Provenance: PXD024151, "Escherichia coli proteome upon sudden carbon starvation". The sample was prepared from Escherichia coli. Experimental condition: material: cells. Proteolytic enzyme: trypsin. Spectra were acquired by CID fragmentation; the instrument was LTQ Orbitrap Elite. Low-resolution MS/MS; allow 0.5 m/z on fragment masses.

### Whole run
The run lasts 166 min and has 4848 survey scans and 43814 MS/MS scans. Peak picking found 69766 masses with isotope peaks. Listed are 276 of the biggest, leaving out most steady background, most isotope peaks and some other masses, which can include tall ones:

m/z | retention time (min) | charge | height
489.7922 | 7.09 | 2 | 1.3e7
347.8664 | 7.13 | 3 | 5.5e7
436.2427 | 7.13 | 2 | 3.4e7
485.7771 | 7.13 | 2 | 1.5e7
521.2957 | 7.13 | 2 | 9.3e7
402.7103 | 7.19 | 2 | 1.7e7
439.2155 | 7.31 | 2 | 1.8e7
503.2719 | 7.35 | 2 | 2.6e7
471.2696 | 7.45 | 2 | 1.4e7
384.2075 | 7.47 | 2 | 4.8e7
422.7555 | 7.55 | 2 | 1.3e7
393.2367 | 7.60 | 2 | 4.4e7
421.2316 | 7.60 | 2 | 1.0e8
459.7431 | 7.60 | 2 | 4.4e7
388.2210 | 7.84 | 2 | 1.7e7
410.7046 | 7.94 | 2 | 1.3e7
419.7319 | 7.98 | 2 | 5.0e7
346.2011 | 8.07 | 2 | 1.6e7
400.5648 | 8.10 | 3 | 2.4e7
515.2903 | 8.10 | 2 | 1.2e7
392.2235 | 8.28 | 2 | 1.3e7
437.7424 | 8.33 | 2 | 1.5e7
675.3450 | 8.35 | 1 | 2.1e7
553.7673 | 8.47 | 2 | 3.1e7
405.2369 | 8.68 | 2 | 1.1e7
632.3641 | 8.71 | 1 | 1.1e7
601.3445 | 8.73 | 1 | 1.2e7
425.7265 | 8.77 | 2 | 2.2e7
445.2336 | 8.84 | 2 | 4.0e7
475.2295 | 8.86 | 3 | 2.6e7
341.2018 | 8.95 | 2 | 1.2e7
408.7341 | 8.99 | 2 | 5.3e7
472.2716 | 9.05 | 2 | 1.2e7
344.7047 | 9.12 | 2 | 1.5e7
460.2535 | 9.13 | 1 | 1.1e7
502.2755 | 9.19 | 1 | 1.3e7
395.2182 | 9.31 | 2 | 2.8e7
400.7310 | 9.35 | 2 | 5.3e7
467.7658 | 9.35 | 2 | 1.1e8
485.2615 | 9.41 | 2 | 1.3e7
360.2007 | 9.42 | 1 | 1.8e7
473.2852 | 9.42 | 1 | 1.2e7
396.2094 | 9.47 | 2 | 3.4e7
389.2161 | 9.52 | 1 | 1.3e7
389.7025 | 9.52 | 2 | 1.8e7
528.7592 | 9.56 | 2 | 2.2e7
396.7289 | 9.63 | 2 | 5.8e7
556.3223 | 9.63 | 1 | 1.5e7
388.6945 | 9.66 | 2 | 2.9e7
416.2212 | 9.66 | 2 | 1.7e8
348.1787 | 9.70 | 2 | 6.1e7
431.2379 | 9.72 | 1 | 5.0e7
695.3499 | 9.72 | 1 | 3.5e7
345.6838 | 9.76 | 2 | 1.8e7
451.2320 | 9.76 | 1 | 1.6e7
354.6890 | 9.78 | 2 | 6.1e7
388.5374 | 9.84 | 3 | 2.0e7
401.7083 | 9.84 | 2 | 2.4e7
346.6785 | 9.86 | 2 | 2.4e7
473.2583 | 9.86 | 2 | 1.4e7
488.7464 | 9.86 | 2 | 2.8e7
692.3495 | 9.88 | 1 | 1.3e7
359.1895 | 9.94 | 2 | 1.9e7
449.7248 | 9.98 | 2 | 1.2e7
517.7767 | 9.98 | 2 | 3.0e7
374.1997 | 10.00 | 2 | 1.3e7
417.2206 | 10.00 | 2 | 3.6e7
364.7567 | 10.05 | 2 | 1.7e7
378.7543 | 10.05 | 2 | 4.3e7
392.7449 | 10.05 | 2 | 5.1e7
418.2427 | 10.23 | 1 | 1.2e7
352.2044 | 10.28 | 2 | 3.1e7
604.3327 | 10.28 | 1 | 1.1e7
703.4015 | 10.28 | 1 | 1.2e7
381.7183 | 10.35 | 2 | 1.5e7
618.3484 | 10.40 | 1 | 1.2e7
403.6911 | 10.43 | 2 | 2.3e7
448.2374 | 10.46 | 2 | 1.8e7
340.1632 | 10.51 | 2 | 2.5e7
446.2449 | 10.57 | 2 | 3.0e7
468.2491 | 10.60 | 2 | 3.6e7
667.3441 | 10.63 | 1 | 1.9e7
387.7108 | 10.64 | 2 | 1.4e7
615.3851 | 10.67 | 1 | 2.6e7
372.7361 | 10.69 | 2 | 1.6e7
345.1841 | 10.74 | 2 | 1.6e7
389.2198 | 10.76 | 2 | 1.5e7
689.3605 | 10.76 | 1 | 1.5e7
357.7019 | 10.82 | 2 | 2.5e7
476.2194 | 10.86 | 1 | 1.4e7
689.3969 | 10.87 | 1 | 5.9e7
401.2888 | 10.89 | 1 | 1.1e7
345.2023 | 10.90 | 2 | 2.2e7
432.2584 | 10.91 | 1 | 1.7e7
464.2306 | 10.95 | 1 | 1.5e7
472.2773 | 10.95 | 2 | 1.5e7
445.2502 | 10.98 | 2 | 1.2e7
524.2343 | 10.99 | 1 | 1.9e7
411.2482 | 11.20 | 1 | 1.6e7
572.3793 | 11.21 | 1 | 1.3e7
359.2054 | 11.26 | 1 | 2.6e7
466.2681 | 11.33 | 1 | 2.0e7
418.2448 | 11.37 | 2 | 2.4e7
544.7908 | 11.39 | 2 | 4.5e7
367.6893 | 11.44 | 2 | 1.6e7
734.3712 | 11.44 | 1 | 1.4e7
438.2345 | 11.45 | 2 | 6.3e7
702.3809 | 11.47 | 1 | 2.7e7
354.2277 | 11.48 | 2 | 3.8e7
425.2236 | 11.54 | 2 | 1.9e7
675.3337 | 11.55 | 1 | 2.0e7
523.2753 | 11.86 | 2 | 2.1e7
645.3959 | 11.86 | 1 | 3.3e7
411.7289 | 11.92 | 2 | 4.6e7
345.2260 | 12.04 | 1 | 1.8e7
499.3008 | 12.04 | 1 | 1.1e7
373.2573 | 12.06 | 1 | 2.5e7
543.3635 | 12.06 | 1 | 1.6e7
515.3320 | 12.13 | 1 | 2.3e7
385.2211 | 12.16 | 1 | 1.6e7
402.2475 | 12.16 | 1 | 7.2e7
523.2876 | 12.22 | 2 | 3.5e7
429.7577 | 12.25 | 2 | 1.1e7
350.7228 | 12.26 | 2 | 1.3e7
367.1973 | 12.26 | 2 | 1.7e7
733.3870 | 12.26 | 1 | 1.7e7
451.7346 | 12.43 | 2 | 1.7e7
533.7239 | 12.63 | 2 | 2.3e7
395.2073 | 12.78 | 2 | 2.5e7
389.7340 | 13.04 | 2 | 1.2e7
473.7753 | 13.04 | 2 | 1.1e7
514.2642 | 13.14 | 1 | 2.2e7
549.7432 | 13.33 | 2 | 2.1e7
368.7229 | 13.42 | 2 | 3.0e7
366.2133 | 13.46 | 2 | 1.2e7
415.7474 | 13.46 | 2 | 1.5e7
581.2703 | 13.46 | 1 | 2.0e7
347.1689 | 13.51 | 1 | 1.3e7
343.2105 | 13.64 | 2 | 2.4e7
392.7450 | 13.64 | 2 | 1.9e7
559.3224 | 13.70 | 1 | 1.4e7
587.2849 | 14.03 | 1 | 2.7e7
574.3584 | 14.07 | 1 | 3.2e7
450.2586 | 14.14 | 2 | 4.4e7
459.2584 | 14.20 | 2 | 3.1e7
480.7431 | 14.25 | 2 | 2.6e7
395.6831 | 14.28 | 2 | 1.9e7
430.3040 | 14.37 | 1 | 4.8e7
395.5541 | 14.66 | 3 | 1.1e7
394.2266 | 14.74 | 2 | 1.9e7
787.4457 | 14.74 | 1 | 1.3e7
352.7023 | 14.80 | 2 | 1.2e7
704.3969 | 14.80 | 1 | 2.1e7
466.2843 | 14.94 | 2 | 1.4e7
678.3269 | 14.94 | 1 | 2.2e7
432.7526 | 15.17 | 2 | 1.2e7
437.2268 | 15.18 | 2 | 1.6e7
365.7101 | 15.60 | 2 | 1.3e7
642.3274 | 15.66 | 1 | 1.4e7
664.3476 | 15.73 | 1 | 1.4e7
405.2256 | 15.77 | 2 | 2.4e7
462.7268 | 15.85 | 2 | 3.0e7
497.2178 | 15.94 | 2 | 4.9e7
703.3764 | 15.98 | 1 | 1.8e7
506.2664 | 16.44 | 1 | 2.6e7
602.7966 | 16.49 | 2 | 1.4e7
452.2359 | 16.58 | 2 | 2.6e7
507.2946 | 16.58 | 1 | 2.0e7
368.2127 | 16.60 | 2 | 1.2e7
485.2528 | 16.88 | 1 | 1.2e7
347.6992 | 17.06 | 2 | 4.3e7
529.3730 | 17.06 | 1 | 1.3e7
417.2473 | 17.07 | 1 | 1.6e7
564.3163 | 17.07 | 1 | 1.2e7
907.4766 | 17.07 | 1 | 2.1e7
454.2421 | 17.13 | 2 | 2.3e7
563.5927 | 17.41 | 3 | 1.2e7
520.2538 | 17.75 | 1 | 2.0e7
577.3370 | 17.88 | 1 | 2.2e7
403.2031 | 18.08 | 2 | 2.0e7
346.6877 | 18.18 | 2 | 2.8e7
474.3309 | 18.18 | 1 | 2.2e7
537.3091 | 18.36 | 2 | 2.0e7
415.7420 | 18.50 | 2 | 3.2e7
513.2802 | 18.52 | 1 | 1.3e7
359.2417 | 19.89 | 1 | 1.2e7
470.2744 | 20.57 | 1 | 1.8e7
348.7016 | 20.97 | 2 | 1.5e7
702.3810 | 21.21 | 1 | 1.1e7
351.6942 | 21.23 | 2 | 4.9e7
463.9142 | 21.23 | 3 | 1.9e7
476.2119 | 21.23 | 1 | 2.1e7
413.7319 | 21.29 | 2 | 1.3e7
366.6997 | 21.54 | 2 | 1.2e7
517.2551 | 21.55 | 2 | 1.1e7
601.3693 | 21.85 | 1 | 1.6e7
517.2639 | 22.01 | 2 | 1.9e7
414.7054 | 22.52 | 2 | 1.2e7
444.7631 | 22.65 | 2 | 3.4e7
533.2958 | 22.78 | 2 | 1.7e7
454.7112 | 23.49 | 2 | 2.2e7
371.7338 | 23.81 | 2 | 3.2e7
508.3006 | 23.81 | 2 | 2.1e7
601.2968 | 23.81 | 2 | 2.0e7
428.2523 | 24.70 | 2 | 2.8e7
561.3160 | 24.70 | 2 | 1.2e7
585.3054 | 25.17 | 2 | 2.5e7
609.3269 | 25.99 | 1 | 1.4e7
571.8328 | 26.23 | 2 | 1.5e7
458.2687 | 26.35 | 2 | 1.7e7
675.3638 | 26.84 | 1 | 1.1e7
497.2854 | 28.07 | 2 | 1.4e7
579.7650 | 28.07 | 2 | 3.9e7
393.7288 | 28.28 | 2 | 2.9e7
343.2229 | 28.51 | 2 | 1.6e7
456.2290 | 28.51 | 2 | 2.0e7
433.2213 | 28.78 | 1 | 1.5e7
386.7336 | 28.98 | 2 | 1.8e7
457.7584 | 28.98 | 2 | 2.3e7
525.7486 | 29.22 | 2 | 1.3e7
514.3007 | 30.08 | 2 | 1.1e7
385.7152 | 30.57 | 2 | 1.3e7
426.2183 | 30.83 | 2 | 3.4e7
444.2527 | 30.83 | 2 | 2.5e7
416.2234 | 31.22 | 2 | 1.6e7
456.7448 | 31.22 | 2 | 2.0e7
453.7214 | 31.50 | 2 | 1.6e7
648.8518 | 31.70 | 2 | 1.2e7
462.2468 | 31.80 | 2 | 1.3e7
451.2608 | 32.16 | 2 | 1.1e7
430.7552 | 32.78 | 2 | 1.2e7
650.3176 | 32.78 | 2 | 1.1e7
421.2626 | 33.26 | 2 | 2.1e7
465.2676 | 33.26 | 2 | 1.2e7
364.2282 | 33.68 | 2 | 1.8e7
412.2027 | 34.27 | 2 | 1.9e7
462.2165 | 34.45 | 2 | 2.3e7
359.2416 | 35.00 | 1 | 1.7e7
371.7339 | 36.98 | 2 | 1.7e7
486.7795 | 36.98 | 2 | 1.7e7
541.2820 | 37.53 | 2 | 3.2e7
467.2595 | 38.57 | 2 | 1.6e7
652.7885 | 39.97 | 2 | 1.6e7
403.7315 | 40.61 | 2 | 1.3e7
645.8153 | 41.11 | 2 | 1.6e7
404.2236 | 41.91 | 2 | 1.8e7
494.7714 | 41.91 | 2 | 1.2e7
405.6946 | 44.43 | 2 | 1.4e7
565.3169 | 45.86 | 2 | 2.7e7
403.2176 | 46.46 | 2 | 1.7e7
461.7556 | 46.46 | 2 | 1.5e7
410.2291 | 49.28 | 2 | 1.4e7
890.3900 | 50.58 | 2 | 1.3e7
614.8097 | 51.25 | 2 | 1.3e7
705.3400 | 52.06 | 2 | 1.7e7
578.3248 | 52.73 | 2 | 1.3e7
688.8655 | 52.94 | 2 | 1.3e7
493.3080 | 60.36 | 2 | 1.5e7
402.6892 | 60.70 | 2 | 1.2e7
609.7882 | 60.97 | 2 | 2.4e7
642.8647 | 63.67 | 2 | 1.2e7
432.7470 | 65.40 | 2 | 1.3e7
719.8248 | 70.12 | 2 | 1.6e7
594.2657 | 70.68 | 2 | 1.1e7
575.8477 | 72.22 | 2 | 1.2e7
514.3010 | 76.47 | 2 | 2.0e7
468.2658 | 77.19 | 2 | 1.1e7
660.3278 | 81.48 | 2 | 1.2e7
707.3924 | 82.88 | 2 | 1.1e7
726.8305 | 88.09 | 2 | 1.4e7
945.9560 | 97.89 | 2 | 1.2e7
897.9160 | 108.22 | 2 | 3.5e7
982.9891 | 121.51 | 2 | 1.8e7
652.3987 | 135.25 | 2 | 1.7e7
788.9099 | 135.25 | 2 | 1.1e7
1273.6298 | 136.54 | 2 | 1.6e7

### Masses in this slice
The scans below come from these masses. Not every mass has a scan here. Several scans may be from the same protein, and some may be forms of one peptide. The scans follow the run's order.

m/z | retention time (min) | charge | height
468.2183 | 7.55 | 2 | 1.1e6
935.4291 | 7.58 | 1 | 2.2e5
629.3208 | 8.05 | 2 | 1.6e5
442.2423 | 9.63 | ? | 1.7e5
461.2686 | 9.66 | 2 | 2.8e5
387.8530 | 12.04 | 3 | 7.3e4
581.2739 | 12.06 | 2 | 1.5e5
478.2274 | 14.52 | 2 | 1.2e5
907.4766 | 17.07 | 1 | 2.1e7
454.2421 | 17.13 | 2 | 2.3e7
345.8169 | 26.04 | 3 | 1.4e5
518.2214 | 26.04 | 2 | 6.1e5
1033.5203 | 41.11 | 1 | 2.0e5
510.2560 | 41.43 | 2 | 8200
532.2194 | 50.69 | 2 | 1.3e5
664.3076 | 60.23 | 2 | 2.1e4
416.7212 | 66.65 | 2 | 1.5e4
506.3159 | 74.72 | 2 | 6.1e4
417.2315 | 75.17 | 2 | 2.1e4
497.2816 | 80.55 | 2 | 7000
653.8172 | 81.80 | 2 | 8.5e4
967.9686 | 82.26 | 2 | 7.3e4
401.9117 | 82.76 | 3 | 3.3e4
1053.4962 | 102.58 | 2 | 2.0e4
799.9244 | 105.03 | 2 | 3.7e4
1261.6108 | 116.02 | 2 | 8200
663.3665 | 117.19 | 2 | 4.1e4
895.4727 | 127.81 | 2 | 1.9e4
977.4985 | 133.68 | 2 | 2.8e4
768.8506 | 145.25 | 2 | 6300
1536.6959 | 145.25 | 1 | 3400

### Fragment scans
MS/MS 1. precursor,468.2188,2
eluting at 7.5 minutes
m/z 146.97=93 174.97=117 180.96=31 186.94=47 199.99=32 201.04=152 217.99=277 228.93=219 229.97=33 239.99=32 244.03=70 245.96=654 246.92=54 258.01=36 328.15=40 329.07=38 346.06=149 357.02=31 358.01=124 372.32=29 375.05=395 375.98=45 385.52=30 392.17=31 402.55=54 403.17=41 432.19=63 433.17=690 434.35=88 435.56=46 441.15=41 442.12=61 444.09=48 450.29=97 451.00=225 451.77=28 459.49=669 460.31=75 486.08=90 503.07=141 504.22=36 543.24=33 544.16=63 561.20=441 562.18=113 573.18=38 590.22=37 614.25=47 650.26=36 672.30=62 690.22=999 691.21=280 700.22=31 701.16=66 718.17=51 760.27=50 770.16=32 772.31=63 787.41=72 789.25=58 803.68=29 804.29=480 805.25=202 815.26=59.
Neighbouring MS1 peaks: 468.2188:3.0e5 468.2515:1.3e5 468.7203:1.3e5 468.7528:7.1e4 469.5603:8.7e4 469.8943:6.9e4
Peaks accounted for: y1 = 146.97, y2-18 = 199.99, y2-17 = 201.04, y2 or a2 = 217.99, b2-17 = 228.93, b2 = 245.96, y3-18 = 328.15, y3 = 346.06, b3-18 = 357.02, b3-17 = 358.01, b3 = 375.05, b3 iso1 = 375.98, y4 = 433.17, y4 iso1 = 434.35, precursor-18^2+ = 459.49, b4-17 = 486.08, b4 = 503.07, b4 iso1 = 504.22, y5-18 = 543.24, y5-17 = 544.16, y5 = 561.20, y5 iso1 = 562.18, b5-17 = 573.18, b5 = 590.22, y6-18 = 672.30, y6 = 690.22, y6 iso1 = 691.21, b6-18 = 700.22, b6-17 = 701.16, b6 = 718.17, b7 = 789.25, y7 = 804.29, y7 iso1 = 805.25
Peptide matches:
- MNEQSQAK | 0.99
From: Iron-sulfur cluster carrier protein (mrp, P0AF08)

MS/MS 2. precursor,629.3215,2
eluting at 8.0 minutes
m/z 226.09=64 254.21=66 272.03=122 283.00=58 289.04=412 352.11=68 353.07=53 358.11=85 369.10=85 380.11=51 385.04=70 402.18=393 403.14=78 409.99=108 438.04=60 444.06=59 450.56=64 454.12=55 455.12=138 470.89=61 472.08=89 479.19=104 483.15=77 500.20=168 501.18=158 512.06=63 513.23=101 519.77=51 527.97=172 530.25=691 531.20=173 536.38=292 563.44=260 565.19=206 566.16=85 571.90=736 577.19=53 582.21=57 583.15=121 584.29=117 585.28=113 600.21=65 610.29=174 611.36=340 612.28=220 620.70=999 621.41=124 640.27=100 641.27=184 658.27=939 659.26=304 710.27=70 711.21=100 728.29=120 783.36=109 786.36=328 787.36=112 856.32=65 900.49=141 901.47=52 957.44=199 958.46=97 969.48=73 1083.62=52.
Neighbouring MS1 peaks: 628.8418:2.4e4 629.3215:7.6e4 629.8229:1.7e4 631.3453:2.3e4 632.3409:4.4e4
Peaks accounted for: y2-17 = 272.03, b3-18 = 283.00, y2 = 289.04, b4 = 358.11, y3 = 402.18, y3 iso1 = 403.14, a5 = 444.06, b5-18 = 454.12, b5-17 = 455.12, b5 = 472.08, y8^2+ = 479.19, y4-17 = 513.23, y4 = 530.25, y4 iso1 = 531.20, y9^2+ = 536.38, y10^2+ = 571.90, b6-18 = 582.21, b6-17 = 583.15, b6 = 600.21, precursor-18^2+ = 620.70, y5-18 = 640.27, y5-17 = 641.27, y5 = 658.27, y5 iso1 = 659.26, b7-18 = 710.27, b7-17 = 711.21, b7 = 728.29, y6 = 786.36, y6 iso1 = 787.36, b8 = 856.32, y7 = 900.49, y7 iso1 = 901.47, y8 = 957.44, y8 iso1 = 958.46, b9 = 969.48
Peptide matches:
- DANGNKQQINR | 0.99
From: Uncharacterized lipoprotein YgdI (ygdI, P65292)

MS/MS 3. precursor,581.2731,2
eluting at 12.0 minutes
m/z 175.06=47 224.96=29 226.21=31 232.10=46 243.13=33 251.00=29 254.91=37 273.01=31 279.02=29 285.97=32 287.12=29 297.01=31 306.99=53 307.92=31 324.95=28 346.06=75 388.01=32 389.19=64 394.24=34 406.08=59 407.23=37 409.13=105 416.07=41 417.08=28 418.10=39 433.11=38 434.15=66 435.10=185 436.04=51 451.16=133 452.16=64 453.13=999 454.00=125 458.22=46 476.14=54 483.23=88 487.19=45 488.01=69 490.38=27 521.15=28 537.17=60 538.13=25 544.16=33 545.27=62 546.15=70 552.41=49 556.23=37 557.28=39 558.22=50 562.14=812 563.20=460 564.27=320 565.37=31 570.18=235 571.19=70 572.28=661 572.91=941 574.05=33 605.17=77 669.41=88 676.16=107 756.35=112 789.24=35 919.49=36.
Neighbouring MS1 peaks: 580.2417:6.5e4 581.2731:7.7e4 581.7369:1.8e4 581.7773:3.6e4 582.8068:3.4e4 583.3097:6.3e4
Peaks accounted for: y1 = 175.06, b2-17 = 226.21, y2 = 232.10, b2 = 243.13, y3 = 346.06, b3-17 = 389.19, b3 = 406.08, b7^2+ = 409.13, y8-18^2+ = 451.16, b4-17 = 476.14, y4 = 483.23, y5 = 570.18, y5 iso1 = 571.19, precursor-18^2+ = 572.28, y6 = 669.41, y7 = 756.35, y8 = 919.49
Peptide matches:
- QNYSVSHNGR | 0.90
From: Colicin I receptor (cirA, P17315)

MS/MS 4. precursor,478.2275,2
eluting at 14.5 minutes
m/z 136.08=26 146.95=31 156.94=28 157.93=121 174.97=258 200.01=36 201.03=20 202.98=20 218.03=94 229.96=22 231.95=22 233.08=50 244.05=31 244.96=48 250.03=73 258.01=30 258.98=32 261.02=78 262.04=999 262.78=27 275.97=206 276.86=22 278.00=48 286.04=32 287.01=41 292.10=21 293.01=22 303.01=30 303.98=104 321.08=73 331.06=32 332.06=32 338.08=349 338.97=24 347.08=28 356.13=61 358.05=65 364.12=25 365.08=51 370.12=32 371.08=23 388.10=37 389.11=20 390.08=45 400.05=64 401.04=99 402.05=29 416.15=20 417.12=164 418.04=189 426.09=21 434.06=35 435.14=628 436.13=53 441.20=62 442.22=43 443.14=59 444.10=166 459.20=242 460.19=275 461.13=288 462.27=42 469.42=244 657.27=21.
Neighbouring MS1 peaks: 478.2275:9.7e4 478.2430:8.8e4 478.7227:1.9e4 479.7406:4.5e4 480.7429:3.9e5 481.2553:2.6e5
Peaks accounted for: -
Peptide matches: unknown

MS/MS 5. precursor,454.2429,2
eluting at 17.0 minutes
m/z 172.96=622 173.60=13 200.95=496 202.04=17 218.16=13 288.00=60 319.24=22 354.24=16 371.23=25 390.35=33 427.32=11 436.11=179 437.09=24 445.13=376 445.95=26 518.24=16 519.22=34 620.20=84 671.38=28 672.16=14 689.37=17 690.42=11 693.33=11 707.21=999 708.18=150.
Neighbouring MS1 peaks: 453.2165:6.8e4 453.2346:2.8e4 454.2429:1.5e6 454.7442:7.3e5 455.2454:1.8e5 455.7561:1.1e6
Peaks accounted for: a2 = 172.96, b2 = 200.95, y2 = 218.16, b3 = 288.00, y3 = 319.24, b4-18 = 371.23, y4 = 390.35, precursor-18^2+ = 445.13, b5 = 518.24, y5 = 519.22, y6 = 620.20, y7 = 707.21, y7 iso1 = 708.18
Peptide matches:
- SLSTEATAK | 0.99
From: Small ribosomal subunit protein uS15 (rpsO, P0ADZ4)

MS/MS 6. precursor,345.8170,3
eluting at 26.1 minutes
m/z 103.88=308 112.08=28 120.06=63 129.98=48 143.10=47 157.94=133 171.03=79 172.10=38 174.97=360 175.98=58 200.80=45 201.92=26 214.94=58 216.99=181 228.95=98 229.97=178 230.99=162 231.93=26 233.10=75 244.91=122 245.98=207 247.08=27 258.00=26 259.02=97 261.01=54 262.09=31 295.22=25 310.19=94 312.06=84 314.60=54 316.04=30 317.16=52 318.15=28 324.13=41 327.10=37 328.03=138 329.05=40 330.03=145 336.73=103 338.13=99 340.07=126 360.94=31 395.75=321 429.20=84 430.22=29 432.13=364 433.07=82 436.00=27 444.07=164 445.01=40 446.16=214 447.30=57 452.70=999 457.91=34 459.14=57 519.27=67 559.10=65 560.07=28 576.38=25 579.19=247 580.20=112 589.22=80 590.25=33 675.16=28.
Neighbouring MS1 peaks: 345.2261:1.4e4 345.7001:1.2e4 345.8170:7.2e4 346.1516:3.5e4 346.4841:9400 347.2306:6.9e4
Peaks accounted for: imm. M = 103.88, imm. F = 120.06, y1-17 = 157.94, y1 = 174.97, b2-17 = 228.95, y3^2+ = 229.97, b2 = 245.98, y2 = 312.06, y5^2+ = 338.13, precursor-18^3+ = 340.07, b3 = 360.94, y6^2+ = 395.75, y7^2+ = 452.70, y3 = 459.14, y5 = 675.16
Peptide matches:
- MNDSEFHR | 0.99
From: Iron-sulfur cluster assembly protein CyaY (cyaY, Q8XAP0)

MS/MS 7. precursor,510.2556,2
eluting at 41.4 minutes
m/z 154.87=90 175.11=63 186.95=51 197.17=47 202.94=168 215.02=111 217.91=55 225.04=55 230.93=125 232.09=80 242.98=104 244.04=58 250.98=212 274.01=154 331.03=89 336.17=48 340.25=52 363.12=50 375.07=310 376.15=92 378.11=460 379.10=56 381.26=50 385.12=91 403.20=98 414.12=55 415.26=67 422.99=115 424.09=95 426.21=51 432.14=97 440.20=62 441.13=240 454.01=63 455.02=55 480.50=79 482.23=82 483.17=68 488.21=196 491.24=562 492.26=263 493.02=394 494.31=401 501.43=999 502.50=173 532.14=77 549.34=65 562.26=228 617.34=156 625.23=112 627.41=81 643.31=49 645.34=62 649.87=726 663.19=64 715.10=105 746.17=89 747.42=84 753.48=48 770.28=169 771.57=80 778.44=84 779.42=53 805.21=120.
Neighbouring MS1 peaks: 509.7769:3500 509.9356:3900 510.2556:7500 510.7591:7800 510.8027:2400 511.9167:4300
Peaks accounted for: b2-18 = 154.87, y1 = 175.11, b3 or y2 = 274.01, y3 = 375.07, y3 iso1 = 376.15, b4-18 = 385.12, b4 = 403.20, y4 = 488.21, precursor-18^2+ = 501.43, b5 = 532.14, y5 = 617.34, b6 = 645.34, b7 or y6 = 746.17
Peptide matches:
- GDTEELTVR | 0.99
From: Phosphomethylpyrimidine synthase (thiC, Q8X6X9)

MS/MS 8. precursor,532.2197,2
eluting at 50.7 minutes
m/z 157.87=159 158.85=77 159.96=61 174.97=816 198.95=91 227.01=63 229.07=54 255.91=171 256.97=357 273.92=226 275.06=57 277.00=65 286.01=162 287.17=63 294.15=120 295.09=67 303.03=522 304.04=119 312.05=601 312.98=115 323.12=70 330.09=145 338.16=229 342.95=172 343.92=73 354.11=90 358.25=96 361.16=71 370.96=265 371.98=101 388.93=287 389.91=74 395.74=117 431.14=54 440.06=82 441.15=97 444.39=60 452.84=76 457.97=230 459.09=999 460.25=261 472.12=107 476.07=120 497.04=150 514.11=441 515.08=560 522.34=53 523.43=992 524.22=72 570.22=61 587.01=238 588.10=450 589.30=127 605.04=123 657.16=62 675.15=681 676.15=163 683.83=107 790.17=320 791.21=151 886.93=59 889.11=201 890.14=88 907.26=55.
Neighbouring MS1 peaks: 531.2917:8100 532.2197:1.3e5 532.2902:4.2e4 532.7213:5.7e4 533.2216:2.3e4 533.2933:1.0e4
Relative to scan 6, this peptide measures about 28.00 Da heavier. Shared peaks include scan 6's y1, y2, y3, y5, y5^2+ and y6^2+. Moved by the same mass: that scan's b2 to 273.92, b3 to 388.93.
Peaks accounted for: y1 = 174.97, b2-18 = 255.91, b2-17 = 256.97, b2 = 273.92, y2 = 312.05, y5^2+ = 338.16, b3-18 = 370.96, b3 = 388.93, b3 iso1 = 389.91, y6^2+ = 395.74, y3-18 = 441.15, b4-18 = 457.97, y3 = 459.09, y3 iso1 = 460.25, b4 = 476.07, precursor-18^2+ = 523.43, y4-18 = 570.22, b5-18 = 587.01, y4 = 588.10, y4 iso1 = 589.30, b5 = 605.04, y5-18 = 657.16, y5 = 675.15, y5 iso1 = 676.15, y6 = 790.17, y6 iso1 = 791.21, b7 = 889.11, b7 iso1 = 890.14
Peptide matches:
- [+27.9949]-MNDSEFHR | 0.90
From: Iron-sulfur cluster assembly protein CyaY (cyaY, Q8XAP0)

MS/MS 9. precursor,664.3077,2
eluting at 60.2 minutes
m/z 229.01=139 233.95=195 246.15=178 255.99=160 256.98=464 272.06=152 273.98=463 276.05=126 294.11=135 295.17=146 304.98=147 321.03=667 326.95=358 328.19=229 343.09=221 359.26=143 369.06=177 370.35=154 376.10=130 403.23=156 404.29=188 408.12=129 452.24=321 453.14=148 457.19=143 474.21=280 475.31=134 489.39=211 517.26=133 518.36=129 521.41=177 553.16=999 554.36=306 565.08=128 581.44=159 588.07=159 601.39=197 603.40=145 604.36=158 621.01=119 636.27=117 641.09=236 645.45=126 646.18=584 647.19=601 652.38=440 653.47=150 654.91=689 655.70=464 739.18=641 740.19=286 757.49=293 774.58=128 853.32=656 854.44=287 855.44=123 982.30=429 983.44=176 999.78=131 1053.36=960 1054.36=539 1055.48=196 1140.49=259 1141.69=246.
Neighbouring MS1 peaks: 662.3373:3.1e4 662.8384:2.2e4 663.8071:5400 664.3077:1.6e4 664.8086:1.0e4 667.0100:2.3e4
Peaks accounted for: y2 = 233.95, a2 = 246.15, b2-18 = 255.99, b2 = 273.98, y3 = 321.03, b3-18 or y6^2+ = 326.95, y7^2+ = 370.35, y4 = 452.24, b4 = 474.21, y5 = 553.16, b5 = 588.07, y6 = 652.38, y6 iso1 = 653.47, precursor-18^2+ = 654.91, y7 = 739.18, y7 iso1 = 740.19, y8 = 853.32, y8 iso1 = 854.44, y9 = 982.30, y9 iso1 = 983.44, y10 = 1053.36, y10 iso1 = 1054.36, y11 = 1140.49
Peptide matches:
- WSAENSVTMSSK selected as M+1 | 0.99
From: Probable zinc protease PqqL (pqqL, P31828)

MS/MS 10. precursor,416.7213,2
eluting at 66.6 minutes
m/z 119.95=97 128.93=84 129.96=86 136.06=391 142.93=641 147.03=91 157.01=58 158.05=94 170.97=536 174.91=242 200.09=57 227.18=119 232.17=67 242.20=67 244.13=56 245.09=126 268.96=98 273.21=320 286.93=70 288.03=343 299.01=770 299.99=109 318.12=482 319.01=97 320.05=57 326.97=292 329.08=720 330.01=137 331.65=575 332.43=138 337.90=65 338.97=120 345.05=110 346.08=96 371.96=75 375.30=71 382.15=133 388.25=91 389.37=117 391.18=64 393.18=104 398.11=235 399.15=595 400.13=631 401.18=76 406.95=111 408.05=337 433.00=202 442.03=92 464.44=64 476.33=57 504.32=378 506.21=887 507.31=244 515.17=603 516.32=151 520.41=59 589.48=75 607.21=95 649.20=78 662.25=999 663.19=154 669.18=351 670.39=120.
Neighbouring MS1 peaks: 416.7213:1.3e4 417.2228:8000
Peaks accounted for: imm. F = 119.95, a2 = 142.93, y1-18 = 157.01, y1-17 = 158.05, b2 = 170.97, y1 = 174.91, y2 = 232.17, b3 = 318.12, y3 = 329.08, y6^2+ = 331.65, y7^2+ = 388.25, y4 = 400.13, y4 iso1 = 401.18, b4 = 433.00, y5 = 515.17, y5 iso1 = 516.32, y6 = 662.25, y6 iso1 = 663.19
Peptide matches:
- GLFDAPGR | 0.99
From: Thiol:disulfide interchange protein DsbD (dsbD, P58162)

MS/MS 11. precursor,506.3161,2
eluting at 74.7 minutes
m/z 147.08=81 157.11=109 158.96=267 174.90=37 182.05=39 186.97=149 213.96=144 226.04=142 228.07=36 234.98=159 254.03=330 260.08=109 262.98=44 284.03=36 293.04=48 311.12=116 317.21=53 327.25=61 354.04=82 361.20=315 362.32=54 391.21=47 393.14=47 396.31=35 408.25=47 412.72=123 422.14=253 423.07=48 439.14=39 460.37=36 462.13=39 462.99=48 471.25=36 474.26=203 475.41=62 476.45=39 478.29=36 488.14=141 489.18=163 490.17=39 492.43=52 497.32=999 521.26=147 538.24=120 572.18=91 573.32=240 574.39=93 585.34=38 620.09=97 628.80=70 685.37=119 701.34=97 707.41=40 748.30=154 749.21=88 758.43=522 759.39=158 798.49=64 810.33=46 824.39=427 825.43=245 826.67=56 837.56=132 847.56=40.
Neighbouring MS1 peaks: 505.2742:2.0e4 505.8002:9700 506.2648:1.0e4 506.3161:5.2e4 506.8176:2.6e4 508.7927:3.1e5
Peaks accounted for: y1 = 147.08, b2 = 213.96, y2 = 260.08, b3 = 327.25, b4-18 = 422.14, precursor-18^2+ = 497.32, y5 = 572.18, y6 = 685.37, y7 = 798.49, b8-18 = 847.56
Peptide matches:
- VNIINTPIK | 0.95
From: Probable L,D-transpeptidase YcfS (ycfS, P75954)

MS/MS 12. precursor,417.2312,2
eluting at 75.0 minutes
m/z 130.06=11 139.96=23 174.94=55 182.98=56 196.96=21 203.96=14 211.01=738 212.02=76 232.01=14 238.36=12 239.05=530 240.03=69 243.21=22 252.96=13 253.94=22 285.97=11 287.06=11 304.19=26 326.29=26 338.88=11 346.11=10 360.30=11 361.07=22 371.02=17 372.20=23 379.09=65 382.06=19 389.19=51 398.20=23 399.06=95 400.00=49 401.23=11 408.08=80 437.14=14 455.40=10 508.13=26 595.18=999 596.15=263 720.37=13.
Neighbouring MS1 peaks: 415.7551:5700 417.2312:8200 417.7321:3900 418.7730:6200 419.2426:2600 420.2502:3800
Peaks accounted for: b1 = 139.96, y1 = 174.94, a2 = 211.01, y2 = 232.01, b2 = 239.05, y3-18 = 361.07, y3 = 379.09, precursor-18^2+ = 408.08, y4 = 508.13, y5 = 595.18, y5 iso1 = 596.15
Peptide matches:
- [+26.0157]-IVSEFGR | 0.75
From: Small ribosomal subunit protein uS15 (rpsO, P0ADZ4), if the peptide is right

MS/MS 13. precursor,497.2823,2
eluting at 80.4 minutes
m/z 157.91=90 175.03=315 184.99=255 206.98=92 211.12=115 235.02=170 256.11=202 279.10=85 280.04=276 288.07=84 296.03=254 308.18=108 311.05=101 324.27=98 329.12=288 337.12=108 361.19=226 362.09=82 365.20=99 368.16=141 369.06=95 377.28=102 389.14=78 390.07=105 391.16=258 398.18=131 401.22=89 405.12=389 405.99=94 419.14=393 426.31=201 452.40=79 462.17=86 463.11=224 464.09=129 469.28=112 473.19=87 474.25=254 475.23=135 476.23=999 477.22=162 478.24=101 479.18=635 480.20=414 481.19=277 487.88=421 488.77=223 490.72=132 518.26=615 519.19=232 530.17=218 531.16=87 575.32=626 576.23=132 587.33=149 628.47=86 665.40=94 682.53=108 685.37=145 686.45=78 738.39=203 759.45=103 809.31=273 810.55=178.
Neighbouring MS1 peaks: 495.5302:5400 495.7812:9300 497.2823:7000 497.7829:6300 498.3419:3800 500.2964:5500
Peaks accounted for: y1 = 175.03, b2 = 184.99, b3 = 256.11, y5^2+ = 288.07, y3 = 329.12, y7^2+ = 405.12, b4 = 419.14, y4 = 476.23, y4 iso1 = 477.22, precursor-18^2+ = 487.88, b5 = 518.26, b5 iso1 = 519.19, y5 = 575.32, y5 iso1 = 576.23, b6 = 665.40, y6 = 738.39, y7 = 809.31
Peptide matches:
- LAAYVFPGR | 0.99
From: Probable zinc protease PqqL (pqqL, P31828)

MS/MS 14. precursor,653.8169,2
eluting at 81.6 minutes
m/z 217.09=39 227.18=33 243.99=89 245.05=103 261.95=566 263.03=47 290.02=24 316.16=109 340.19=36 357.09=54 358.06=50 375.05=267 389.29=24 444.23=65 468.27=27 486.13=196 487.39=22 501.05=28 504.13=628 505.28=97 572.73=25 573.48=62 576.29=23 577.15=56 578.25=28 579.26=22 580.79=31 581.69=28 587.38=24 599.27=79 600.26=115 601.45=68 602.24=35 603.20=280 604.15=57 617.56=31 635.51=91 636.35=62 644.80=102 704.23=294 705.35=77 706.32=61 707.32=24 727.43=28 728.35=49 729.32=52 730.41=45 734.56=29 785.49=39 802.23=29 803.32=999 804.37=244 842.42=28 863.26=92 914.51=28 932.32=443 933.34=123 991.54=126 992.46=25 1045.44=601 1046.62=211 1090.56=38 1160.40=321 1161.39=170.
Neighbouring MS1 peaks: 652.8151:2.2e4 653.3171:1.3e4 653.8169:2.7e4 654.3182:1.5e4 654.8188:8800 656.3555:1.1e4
Peaks accounted for: b2 = 217.09, y2-18 = 243.99, y2-17 = 245.05, y2 = 261.95, b3 = 316.16, y3-18 = 357.09, y3 = 375.05, b4 = 444.23, y4-18 = 486.13, y4 = 504.13, y4 iso1 = 505.28, y5 = 603.20, y5 iso1 = 604.15, precursor-18^2+ = 644.80, b6 = 704.23, b6 iso1 = 705.35, b7 = 803.32, b7 iso1 = 804.37, y7 = 863.26, b8 = 932.32, b8 iso1 = 933.34, y8 = 991.54, y8 iso1 = 992.46, b9 = 1045.44, b9 iso1 = 1046.62, y9 = 1090.56, b10 = 1160.40, b10 iso1 = 1161.39
Peptide matches:
- TDVKEMVELDQ | 0.99
From: Uncharacterized lipoprotein YgdI (ygdI, P65292)

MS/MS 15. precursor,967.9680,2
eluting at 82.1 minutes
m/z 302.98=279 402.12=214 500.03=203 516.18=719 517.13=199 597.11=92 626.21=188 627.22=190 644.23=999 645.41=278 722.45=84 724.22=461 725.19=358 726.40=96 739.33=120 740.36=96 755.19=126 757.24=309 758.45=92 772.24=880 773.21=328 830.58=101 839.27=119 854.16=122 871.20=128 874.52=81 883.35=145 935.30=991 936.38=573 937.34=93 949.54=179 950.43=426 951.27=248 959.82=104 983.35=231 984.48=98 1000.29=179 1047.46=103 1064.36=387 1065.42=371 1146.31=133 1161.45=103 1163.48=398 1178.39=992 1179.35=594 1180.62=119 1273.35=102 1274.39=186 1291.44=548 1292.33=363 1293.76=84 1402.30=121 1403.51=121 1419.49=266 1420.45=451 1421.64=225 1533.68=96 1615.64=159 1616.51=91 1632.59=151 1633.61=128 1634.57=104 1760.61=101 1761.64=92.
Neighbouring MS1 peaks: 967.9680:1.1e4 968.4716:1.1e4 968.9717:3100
Peaks accounted for: y2 = 302.98, y3 = 402.12, y4 = 516.18, y4 iso1 = 517.13, y5-18 or b6-18 = 626.21, y5-17 or b6-17 = 627.22, y5 = 644.23, y5 iso1 = 645.41, b7-18 = 739.33, y6-17 = 755.19, b7 = 757.24, y6 = 772.24, y6 iso1 = 773.21, y13^2+ = 839.27, b8-17 = 854.16, b8 = 871.20, y7 = 935.30, y7 iso1 = 936.38, b9-17 = 983.35, b9-17 iso1 = 984.48, b9 = 1000.29, y8 = 1064.36, b10-17 = 1146.31, y9-17 = 1161.45, b10 = 1163.48, y9 = 1178.39, y9 iso1 = 1179.35, b11-18 = 1273.35, b11-17 = 1274.39, y10 or b11 = 1291.44, b12 = 1419.49, y11 = 1420.45, y11 iso1 = 1421.64, b13 = 1533.68, b14-17 = 1615.64, b14-17 iso1 = 1616.51, b14 = 1632.59, b14 iso1 = 1633.61, b15 = 1760.61, b15 iso1 = 1761.64
Peptide matches:
- GISEQELNEYQQNVQR | 0.99
From: Probable zinc protease PqqL (pqqL, P31828)

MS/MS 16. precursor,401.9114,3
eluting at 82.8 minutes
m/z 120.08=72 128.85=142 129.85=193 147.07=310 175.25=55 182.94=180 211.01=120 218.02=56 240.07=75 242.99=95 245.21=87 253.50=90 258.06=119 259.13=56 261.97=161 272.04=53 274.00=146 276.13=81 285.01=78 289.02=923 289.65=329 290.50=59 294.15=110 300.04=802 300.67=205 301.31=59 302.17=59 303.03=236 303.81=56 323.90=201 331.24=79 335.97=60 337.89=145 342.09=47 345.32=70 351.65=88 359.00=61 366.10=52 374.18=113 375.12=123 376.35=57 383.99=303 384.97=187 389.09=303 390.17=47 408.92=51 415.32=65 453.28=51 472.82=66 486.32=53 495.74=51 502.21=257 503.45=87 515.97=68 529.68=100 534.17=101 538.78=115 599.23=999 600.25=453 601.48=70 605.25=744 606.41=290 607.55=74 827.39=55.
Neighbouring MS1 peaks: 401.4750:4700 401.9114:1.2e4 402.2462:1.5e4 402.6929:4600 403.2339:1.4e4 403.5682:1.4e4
Peaks accounted for: -
Peptide matches: no confident match

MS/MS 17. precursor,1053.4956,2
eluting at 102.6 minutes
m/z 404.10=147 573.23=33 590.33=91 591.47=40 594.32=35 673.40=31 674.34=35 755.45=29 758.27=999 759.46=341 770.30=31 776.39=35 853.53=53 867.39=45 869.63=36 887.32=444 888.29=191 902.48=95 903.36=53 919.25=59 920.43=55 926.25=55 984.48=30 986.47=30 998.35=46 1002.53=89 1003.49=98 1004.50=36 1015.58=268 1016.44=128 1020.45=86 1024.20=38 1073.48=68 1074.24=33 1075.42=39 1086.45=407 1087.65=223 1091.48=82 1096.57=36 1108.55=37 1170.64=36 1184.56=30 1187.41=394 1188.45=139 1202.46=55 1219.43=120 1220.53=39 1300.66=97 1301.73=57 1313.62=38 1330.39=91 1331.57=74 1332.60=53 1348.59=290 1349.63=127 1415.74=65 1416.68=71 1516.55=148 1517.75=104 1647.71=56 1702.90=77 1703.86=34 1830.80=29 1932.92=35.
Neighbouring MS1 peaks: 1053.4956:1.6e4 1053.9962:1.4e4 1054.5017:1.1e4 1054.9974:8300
Peaks accounted for: y3 = 404.10, y4 or b5 = 590.33, y10^2+ = 594.32, b6-18 = 673.40, b6-17 = 674.34, y6 = 758.27, y6 iso1 = 759.46, y7 = 887.32, y7 iso1 = 888.29, b8-17 = 902.48, b8-17 iso1 = 903.36, b8 = 919.25, y8-17 = 998.35, b9-18 = 1002.53, b9-17 = 1003.49, b9-17 iso1 = 1004.50, y8 = 1015.58, y8 iso1 = 1016.44, b9 = 1020.45, b10-18 = 1073.48, y9 = 1086.45, b10 = 1091.48, y10-17 = 1170.64, y10 = 1187.41, y10 iso1 = 1188.45, b11-17 = 1202.46, b11 = 1219.43, b11 iso1 = 1220.53, y11 = 1300.66, y11 iso1 = 1301.73, b12-18 = 1330.39, b12 = 1348.59, b12 iso1 = 1349.63, y12 = 1415.74, y12 iso1 = 1416.68, b14 or y13 = 1516.55, y14 = 1647.71, b15 = 1702.90, b15 iso1 = 1703.86, b16 = 1830.80
Peptide matches:
- MVNNMTDLTAQEPAWQTR | 0.99
From: NADH-quinone oxidoreductase subunit C/D (nuoC, Q8XCW9)

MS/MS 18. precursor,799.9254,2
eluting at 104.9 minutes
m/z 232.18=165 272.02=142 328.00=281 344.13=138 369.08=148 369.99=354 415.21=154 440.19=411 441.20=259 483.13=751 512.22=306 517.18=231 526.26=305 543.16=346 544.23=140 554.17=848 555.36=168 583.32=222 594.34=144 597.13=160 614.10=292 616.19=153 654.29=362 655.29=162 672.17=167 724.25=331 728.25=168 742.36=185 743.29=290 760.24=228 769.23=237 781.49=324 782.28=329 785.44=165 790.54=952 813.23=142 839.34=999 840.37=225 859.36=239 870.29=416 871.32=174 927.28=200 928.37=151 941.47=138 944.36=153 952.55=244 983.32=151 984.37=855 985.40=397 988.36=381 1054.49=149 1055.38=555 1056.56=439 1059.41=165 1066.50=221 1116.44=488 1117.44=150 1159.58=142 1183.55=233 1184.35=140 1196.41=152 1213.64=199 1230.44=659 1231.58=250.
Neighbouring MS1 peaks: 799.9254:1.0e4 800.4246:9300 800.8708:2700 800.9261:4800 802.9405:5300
Peaks accounted for: b4 = 369.08, b5 = 483.13, a6 = 512.22, y5 = 517.18, a7 = 583.32, b7-17 = 594.34, y6 = 616.19, y13^2+ = 672.17, precursor-18^2+ = 790.54, y8 = 859.36, b10 = 983.32, y9 = 988.36, y10 = 1059.41, y11 = 1116.44, y11 iso1 = 1117.44, y12 = 1230.44, y12 iso1 = 1231.58
Peptide matches:
- VGVINGAEQDVAEVAK | 0.95
From: Lipoprotein 28 (nlpA, Q8XC50)

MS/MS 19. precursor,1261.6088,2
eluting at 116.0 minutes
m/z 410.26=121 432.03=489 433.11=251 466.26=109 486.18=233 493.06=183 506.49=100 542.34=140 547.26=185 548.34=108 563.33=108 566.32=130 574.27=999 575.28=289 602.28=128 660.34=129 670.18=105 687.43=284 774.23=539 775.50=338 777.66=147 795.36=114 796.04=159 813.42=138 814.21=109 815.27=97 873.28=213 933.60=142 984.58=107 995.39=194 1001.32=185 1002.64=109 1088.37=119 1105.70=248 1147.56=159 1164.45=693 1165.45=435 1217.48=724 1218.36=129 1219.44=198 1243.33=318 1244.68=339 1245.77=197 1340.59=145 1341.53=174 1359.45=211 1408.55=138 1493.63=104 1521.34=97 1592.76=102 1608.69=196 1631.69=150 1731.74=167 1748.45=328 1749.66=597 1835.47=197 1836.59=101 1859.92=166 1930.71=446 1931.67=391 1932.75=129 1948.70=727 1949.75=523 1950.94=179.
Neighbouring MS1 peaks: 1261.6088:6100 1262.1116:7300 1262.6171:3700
Peaks accounted for: y5 = 574.27, y5 iso1 = 575.28, y6-17 = 670.18, y6 = 687.43, y7 = 774.23, y8 = 873.28, y9 = 1001.32, y10-17 = 1147.56, y10 = 1164.45, y10 iso1 = 1165.45, y13 = 1493.63, b13 = 1521.34, y14 = 1608.69, b15 = 1748.45, b16 = 1835.47, b16 iso1 = 1836.59, b17-18 = 1930.71, b17-18 iso1 = 1931.67, b17 = 1948.70, b17 iso1 = 1949.75
Peptide matches:
- DVNAYTSYDETVYQVSLPTTQK | 0.90
From: Probable zinc protease PqqL (pqqL, P31828)

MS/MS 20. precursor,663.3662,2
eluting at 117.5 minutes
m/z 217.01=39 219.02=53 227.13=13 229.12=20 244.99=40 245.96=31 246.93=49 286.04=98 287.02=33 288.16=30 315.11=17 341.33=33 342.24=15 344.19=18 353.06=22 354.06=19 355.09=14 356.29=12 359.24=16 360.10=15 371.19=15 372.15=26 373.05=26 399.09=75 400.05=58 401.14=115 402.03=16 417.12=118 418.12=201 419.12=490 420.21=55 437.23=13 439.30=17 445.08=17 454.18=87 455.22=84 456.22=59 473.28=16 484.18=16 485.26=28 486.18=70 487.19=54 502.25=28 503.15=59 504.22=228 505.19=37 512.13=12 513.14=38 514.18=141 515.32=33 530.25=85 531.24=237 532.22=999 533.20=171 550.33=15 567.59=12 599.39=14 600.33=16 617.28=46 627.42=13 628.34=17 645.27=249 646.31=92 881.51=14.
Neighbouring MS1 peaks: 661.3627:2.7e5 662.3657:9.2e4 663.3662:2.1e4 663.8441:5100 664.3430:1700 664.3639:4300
Peaks accounted for: b2 = 286.04, b3 = 417.12, y4 = 486.18, a4 = 502.25, b4-17 = 513.14, b4 = 530.25
Peptide matches:
- REMLPLVSSHR selected as M+1 | 0.55
From: Pyruvate dehydrogenase complex repressor (pdhR, P0ACM1), if the peptide is right

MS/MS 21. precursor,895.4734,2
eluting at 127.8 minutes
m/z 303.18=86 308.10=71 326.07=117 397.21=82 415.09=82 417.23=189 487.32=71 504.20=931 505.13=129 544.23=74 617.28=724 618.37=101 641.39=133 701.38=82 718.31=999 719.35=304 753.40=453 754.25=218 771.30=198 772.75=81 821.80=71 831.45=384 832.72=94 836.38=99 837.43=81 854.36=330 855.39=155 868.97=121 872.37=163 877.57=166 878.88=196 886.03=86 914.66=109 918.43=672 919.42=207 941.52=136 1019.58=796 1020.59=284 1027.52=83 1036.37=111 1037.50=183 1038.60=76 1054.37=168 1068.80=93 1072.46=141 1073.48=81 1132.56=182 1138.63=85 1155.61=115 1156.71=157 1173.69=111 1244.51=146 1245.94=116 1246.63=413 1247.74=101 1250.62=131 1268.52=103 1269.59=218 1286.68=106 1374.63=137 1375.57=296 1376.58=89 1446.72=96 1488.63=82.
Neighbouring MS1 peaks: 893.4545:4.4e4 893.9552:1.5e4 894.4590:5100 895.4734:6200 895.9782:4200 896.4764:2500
Peaks accounted for: y3 = 303.18, b3-18 = 326.07, b4-18 = 397.21, b4 = 415.09, y4 = 417.23, y5-17 = 487.32, y5 = 504.20, y5 iso1 = 505.13, b5 = 544.23, y6 = 617.28, y6 iso1 = 618.37, y7-17 = 701.38, y7 = 718.31, y7 iso1 = 719.35, b7-18 = 753.40, b7 = 771.30, y16-18^2+ = 821.80, y8 = 831.45, b8-18 = 854.36, b8 = 872.37, y9 = 918.43, y9 iso1 = 919.42, y10 = 1019.58, y10 iso1 = 1020.59, b10 = 1072.46, b10 iso1 = 1073.48, y11 = 1132.56, b11-18 = 1155.61, b11 = 1173.69, y12 = 1246.63, y12 iso1 = 1247.74, b12-18 = 1268.52, b12-17 = 1269.59, b12 = 1286.68, y13 = 1375.57, y13 iso1 = 1376.58, y14 = 1446.72
Peptide matches:
- ETLAENLTSLTLSNGAR | 0.99
From: Probable zinc protease PqqL (pqqL, P31828)

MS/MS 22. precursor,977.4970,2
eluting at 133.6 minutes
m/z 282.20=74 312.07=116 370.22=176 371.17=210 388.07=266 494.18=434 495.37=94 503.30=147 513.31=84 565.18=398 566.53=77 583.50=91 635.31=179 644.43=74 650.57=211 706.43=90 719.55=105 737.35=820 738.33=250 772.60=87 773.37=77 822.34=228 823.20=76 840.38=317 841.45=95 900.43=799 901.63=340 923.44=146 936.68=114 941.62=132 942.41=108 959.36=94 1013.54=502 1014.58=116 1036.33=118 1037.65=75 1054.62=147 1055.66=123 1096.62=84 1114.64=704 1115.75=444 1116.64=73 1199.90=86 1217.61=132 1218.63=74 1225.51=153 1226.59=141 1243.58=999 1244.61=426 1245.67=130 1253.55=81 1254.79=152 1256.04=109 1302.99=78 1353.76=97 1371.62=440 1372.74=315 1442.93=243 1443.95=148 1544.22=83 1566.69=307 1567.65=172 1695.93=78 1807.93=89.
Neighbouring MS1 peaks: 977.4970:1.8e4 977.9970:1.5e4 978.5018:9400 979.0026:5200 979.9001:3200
Peaks accounted for: b3 = 282.20, y3-18 = 370.22, y3-17 = 371.17, b5-18 = 494.18, b5-18 iso1 = 495.37, y4 = 503.30, b6-18 = 565.18, y6 = 737.35, y6 iso1 = 738.33, y13^2+ = 772.60, b8-18 = 822.34, b8-18 iso1 = 823.20, b8 = 840.38, b8 iso1 = 841.45, y7 = 900.43, b9-18 = 923.44, y8 = 1013.54, y8 iso1 = 1014.58, b10-17 = 1037.65, b10 = 1054.62, b10 iso1 = 1055.66, y9-18 = 1096.62, y9 = 1114.64, y9 iso1 = 1115.75, b11 = 1217.61, b11 iso1 = 1218.63, y10-18 = 1225.51, y10 = 1243.58, y10 iso1 = 1244.61, y11-18 = 1353.76, y11 = 1371.62, y11 iso1 = 1372.74, y12 = 1442.93, y12 iso1 = 1443.95, b14 = 1566.69, b14 iso1 = 1567.65, b16 = 1807.93
Peptide matches:
- [-17.0265]-QAVETAKETLYSFDQLK | 0.99
From: Cytosol aminopeptidase (pepA, P68768)

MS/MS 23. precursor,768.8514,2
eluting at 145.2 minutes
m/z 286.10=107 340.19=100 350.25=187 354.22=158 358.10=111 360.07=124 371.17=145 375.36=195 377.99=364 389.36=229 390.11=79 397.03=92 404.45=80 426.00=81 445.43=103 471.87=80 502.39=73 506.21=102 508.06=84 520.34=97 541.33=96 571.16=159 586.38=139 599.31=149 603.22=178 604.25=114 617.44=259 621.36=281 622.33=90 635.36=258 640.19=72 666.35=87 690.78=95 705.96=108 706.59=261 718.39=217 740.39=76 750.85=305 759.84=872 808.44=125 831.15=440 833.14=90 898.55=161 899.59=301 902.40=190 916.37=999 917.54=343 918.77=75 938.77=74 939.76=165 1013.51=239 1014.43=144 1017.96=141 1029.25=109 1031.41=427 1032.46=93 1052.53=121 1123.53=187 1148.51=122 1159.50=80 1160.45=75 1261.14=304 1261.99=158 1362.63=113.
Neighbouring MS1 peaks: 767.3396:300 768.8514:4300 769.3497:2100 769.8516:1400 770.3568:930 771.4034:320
Peaks accounted for: a3 = 350.25, b3-18 = 360.07, y3-18 = 371.17, b3 = 377.99, y3 = 389.36, y4-18 = 502.39, b4 = 506.21, y4 = 520.34, b5-18 = 603.22, b5 = 621.36, b5 iso1 = 622.33, y5 = 635.36, y6 = 706.59, b6 = 718.39, precursor-18^2+ = 759.84, b7 = 831.15, y8-18 = 898.55, b8 = 902.40, y8 = 916.37, y8 iso1 = 917.54, y9-18 = 1013.51, y9-18 iso1 = 1014.43, y9 = 1031.41, y9 iso1 = 1032.46, b10 = 1148.51, y10 = 1159.50, b12 = 1362.63
Peptide matches:
- [+27.9949]-MSMQDPIADMLTR | 0.90
From: Small ribosomal subunit protein uS8 (rpsH, P0A7W9)

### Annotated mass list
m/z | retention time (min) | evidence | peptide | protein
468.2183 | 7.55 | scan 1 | MNEQSQAK | mrp
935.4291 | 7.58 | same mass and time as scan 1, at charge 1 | MNEQSQAK | mrp
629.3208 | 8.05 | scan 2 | DANGNKQQINR | ygdI
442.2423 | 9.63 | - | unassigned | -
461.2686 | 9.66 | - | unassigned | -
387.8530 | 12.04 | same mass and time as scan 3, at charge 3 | QNYSVSHNGR | cirA
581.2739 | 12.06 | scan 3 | QNYSVSHNGR | cirA
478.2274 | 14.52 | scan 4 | unassigned | -
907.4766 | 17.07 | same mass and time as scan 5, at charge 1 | SLSTEATAK | rpsO
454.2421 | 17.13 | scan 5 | SLSTEATAK | rpsO
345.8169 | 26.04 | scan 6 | MNDSEFHR | cyaY
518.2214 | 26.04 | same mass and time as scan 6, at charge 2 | MNDSEFHR | cyaY
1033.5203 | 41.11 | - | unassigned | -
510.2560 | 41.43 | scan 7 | GDTEELTVR | thiC
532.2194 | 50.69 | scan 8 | [+27.9949]-MNDSEFHR | cyaY
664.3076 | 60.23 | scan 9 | WSAENSVTMSSK selected as M+1 | pqqL
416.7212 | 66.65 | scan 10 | GLFDAPGR | dsbD
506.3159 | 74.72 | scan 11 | VNIINTPIK | ycfS
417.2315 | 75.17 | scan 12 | [+26.0157]-IVSEFGR (uncertain) | rpsO, if the peptide is right
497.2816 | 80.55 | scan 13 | LAAYVFPGR | pqqL
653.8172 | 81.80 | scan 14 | TDVKEMVELDQ | ygdI
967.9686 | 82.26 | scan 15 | GISEQELNEYQQNVQR | pqqL
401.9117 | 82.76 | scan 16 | unassigned | -
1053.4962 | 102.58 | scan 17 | MVNNMTDLTAQEPAWQTR | nuoC
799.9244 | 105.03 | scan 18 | VGVINGAEQDVAEVAK | nlpA
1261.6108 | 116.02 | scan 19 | DVNAYTSYDETVYQVSLPTTQK | pqqL
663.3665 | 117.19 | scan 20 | REMLPLVSSHR selected as M+1 (uncertain) | pdhR, if the peptide is right
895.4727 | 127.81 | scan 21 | ETLAENLTSLTLSNGAR | pqqL
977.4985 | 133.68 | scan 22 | [-17.0265]-QAVETAKETLYSFDQLK | pepA
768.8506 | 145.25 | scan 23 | [+27.9949]-MSMQDPIADMLTR | rpsH
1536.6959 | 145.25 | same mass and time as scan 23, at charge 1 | [+27.9949]-MSMQDPIADMLTR | rpsH

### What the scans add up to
- Scans 2 and 14: 2 peptides of Uncharacterized lipoprotein YgdI (ygdI, P65292). These scans cover residues 54-75 of its 75 residues.
- Scans 9, 13, 15, 19 and 21: 5 peptides of Probable zinc protease PqqL (pqqL, P31828). These scans cover residues 112-133, 489-497, 515-531, 588-599 and 850-865 of its 931 residues.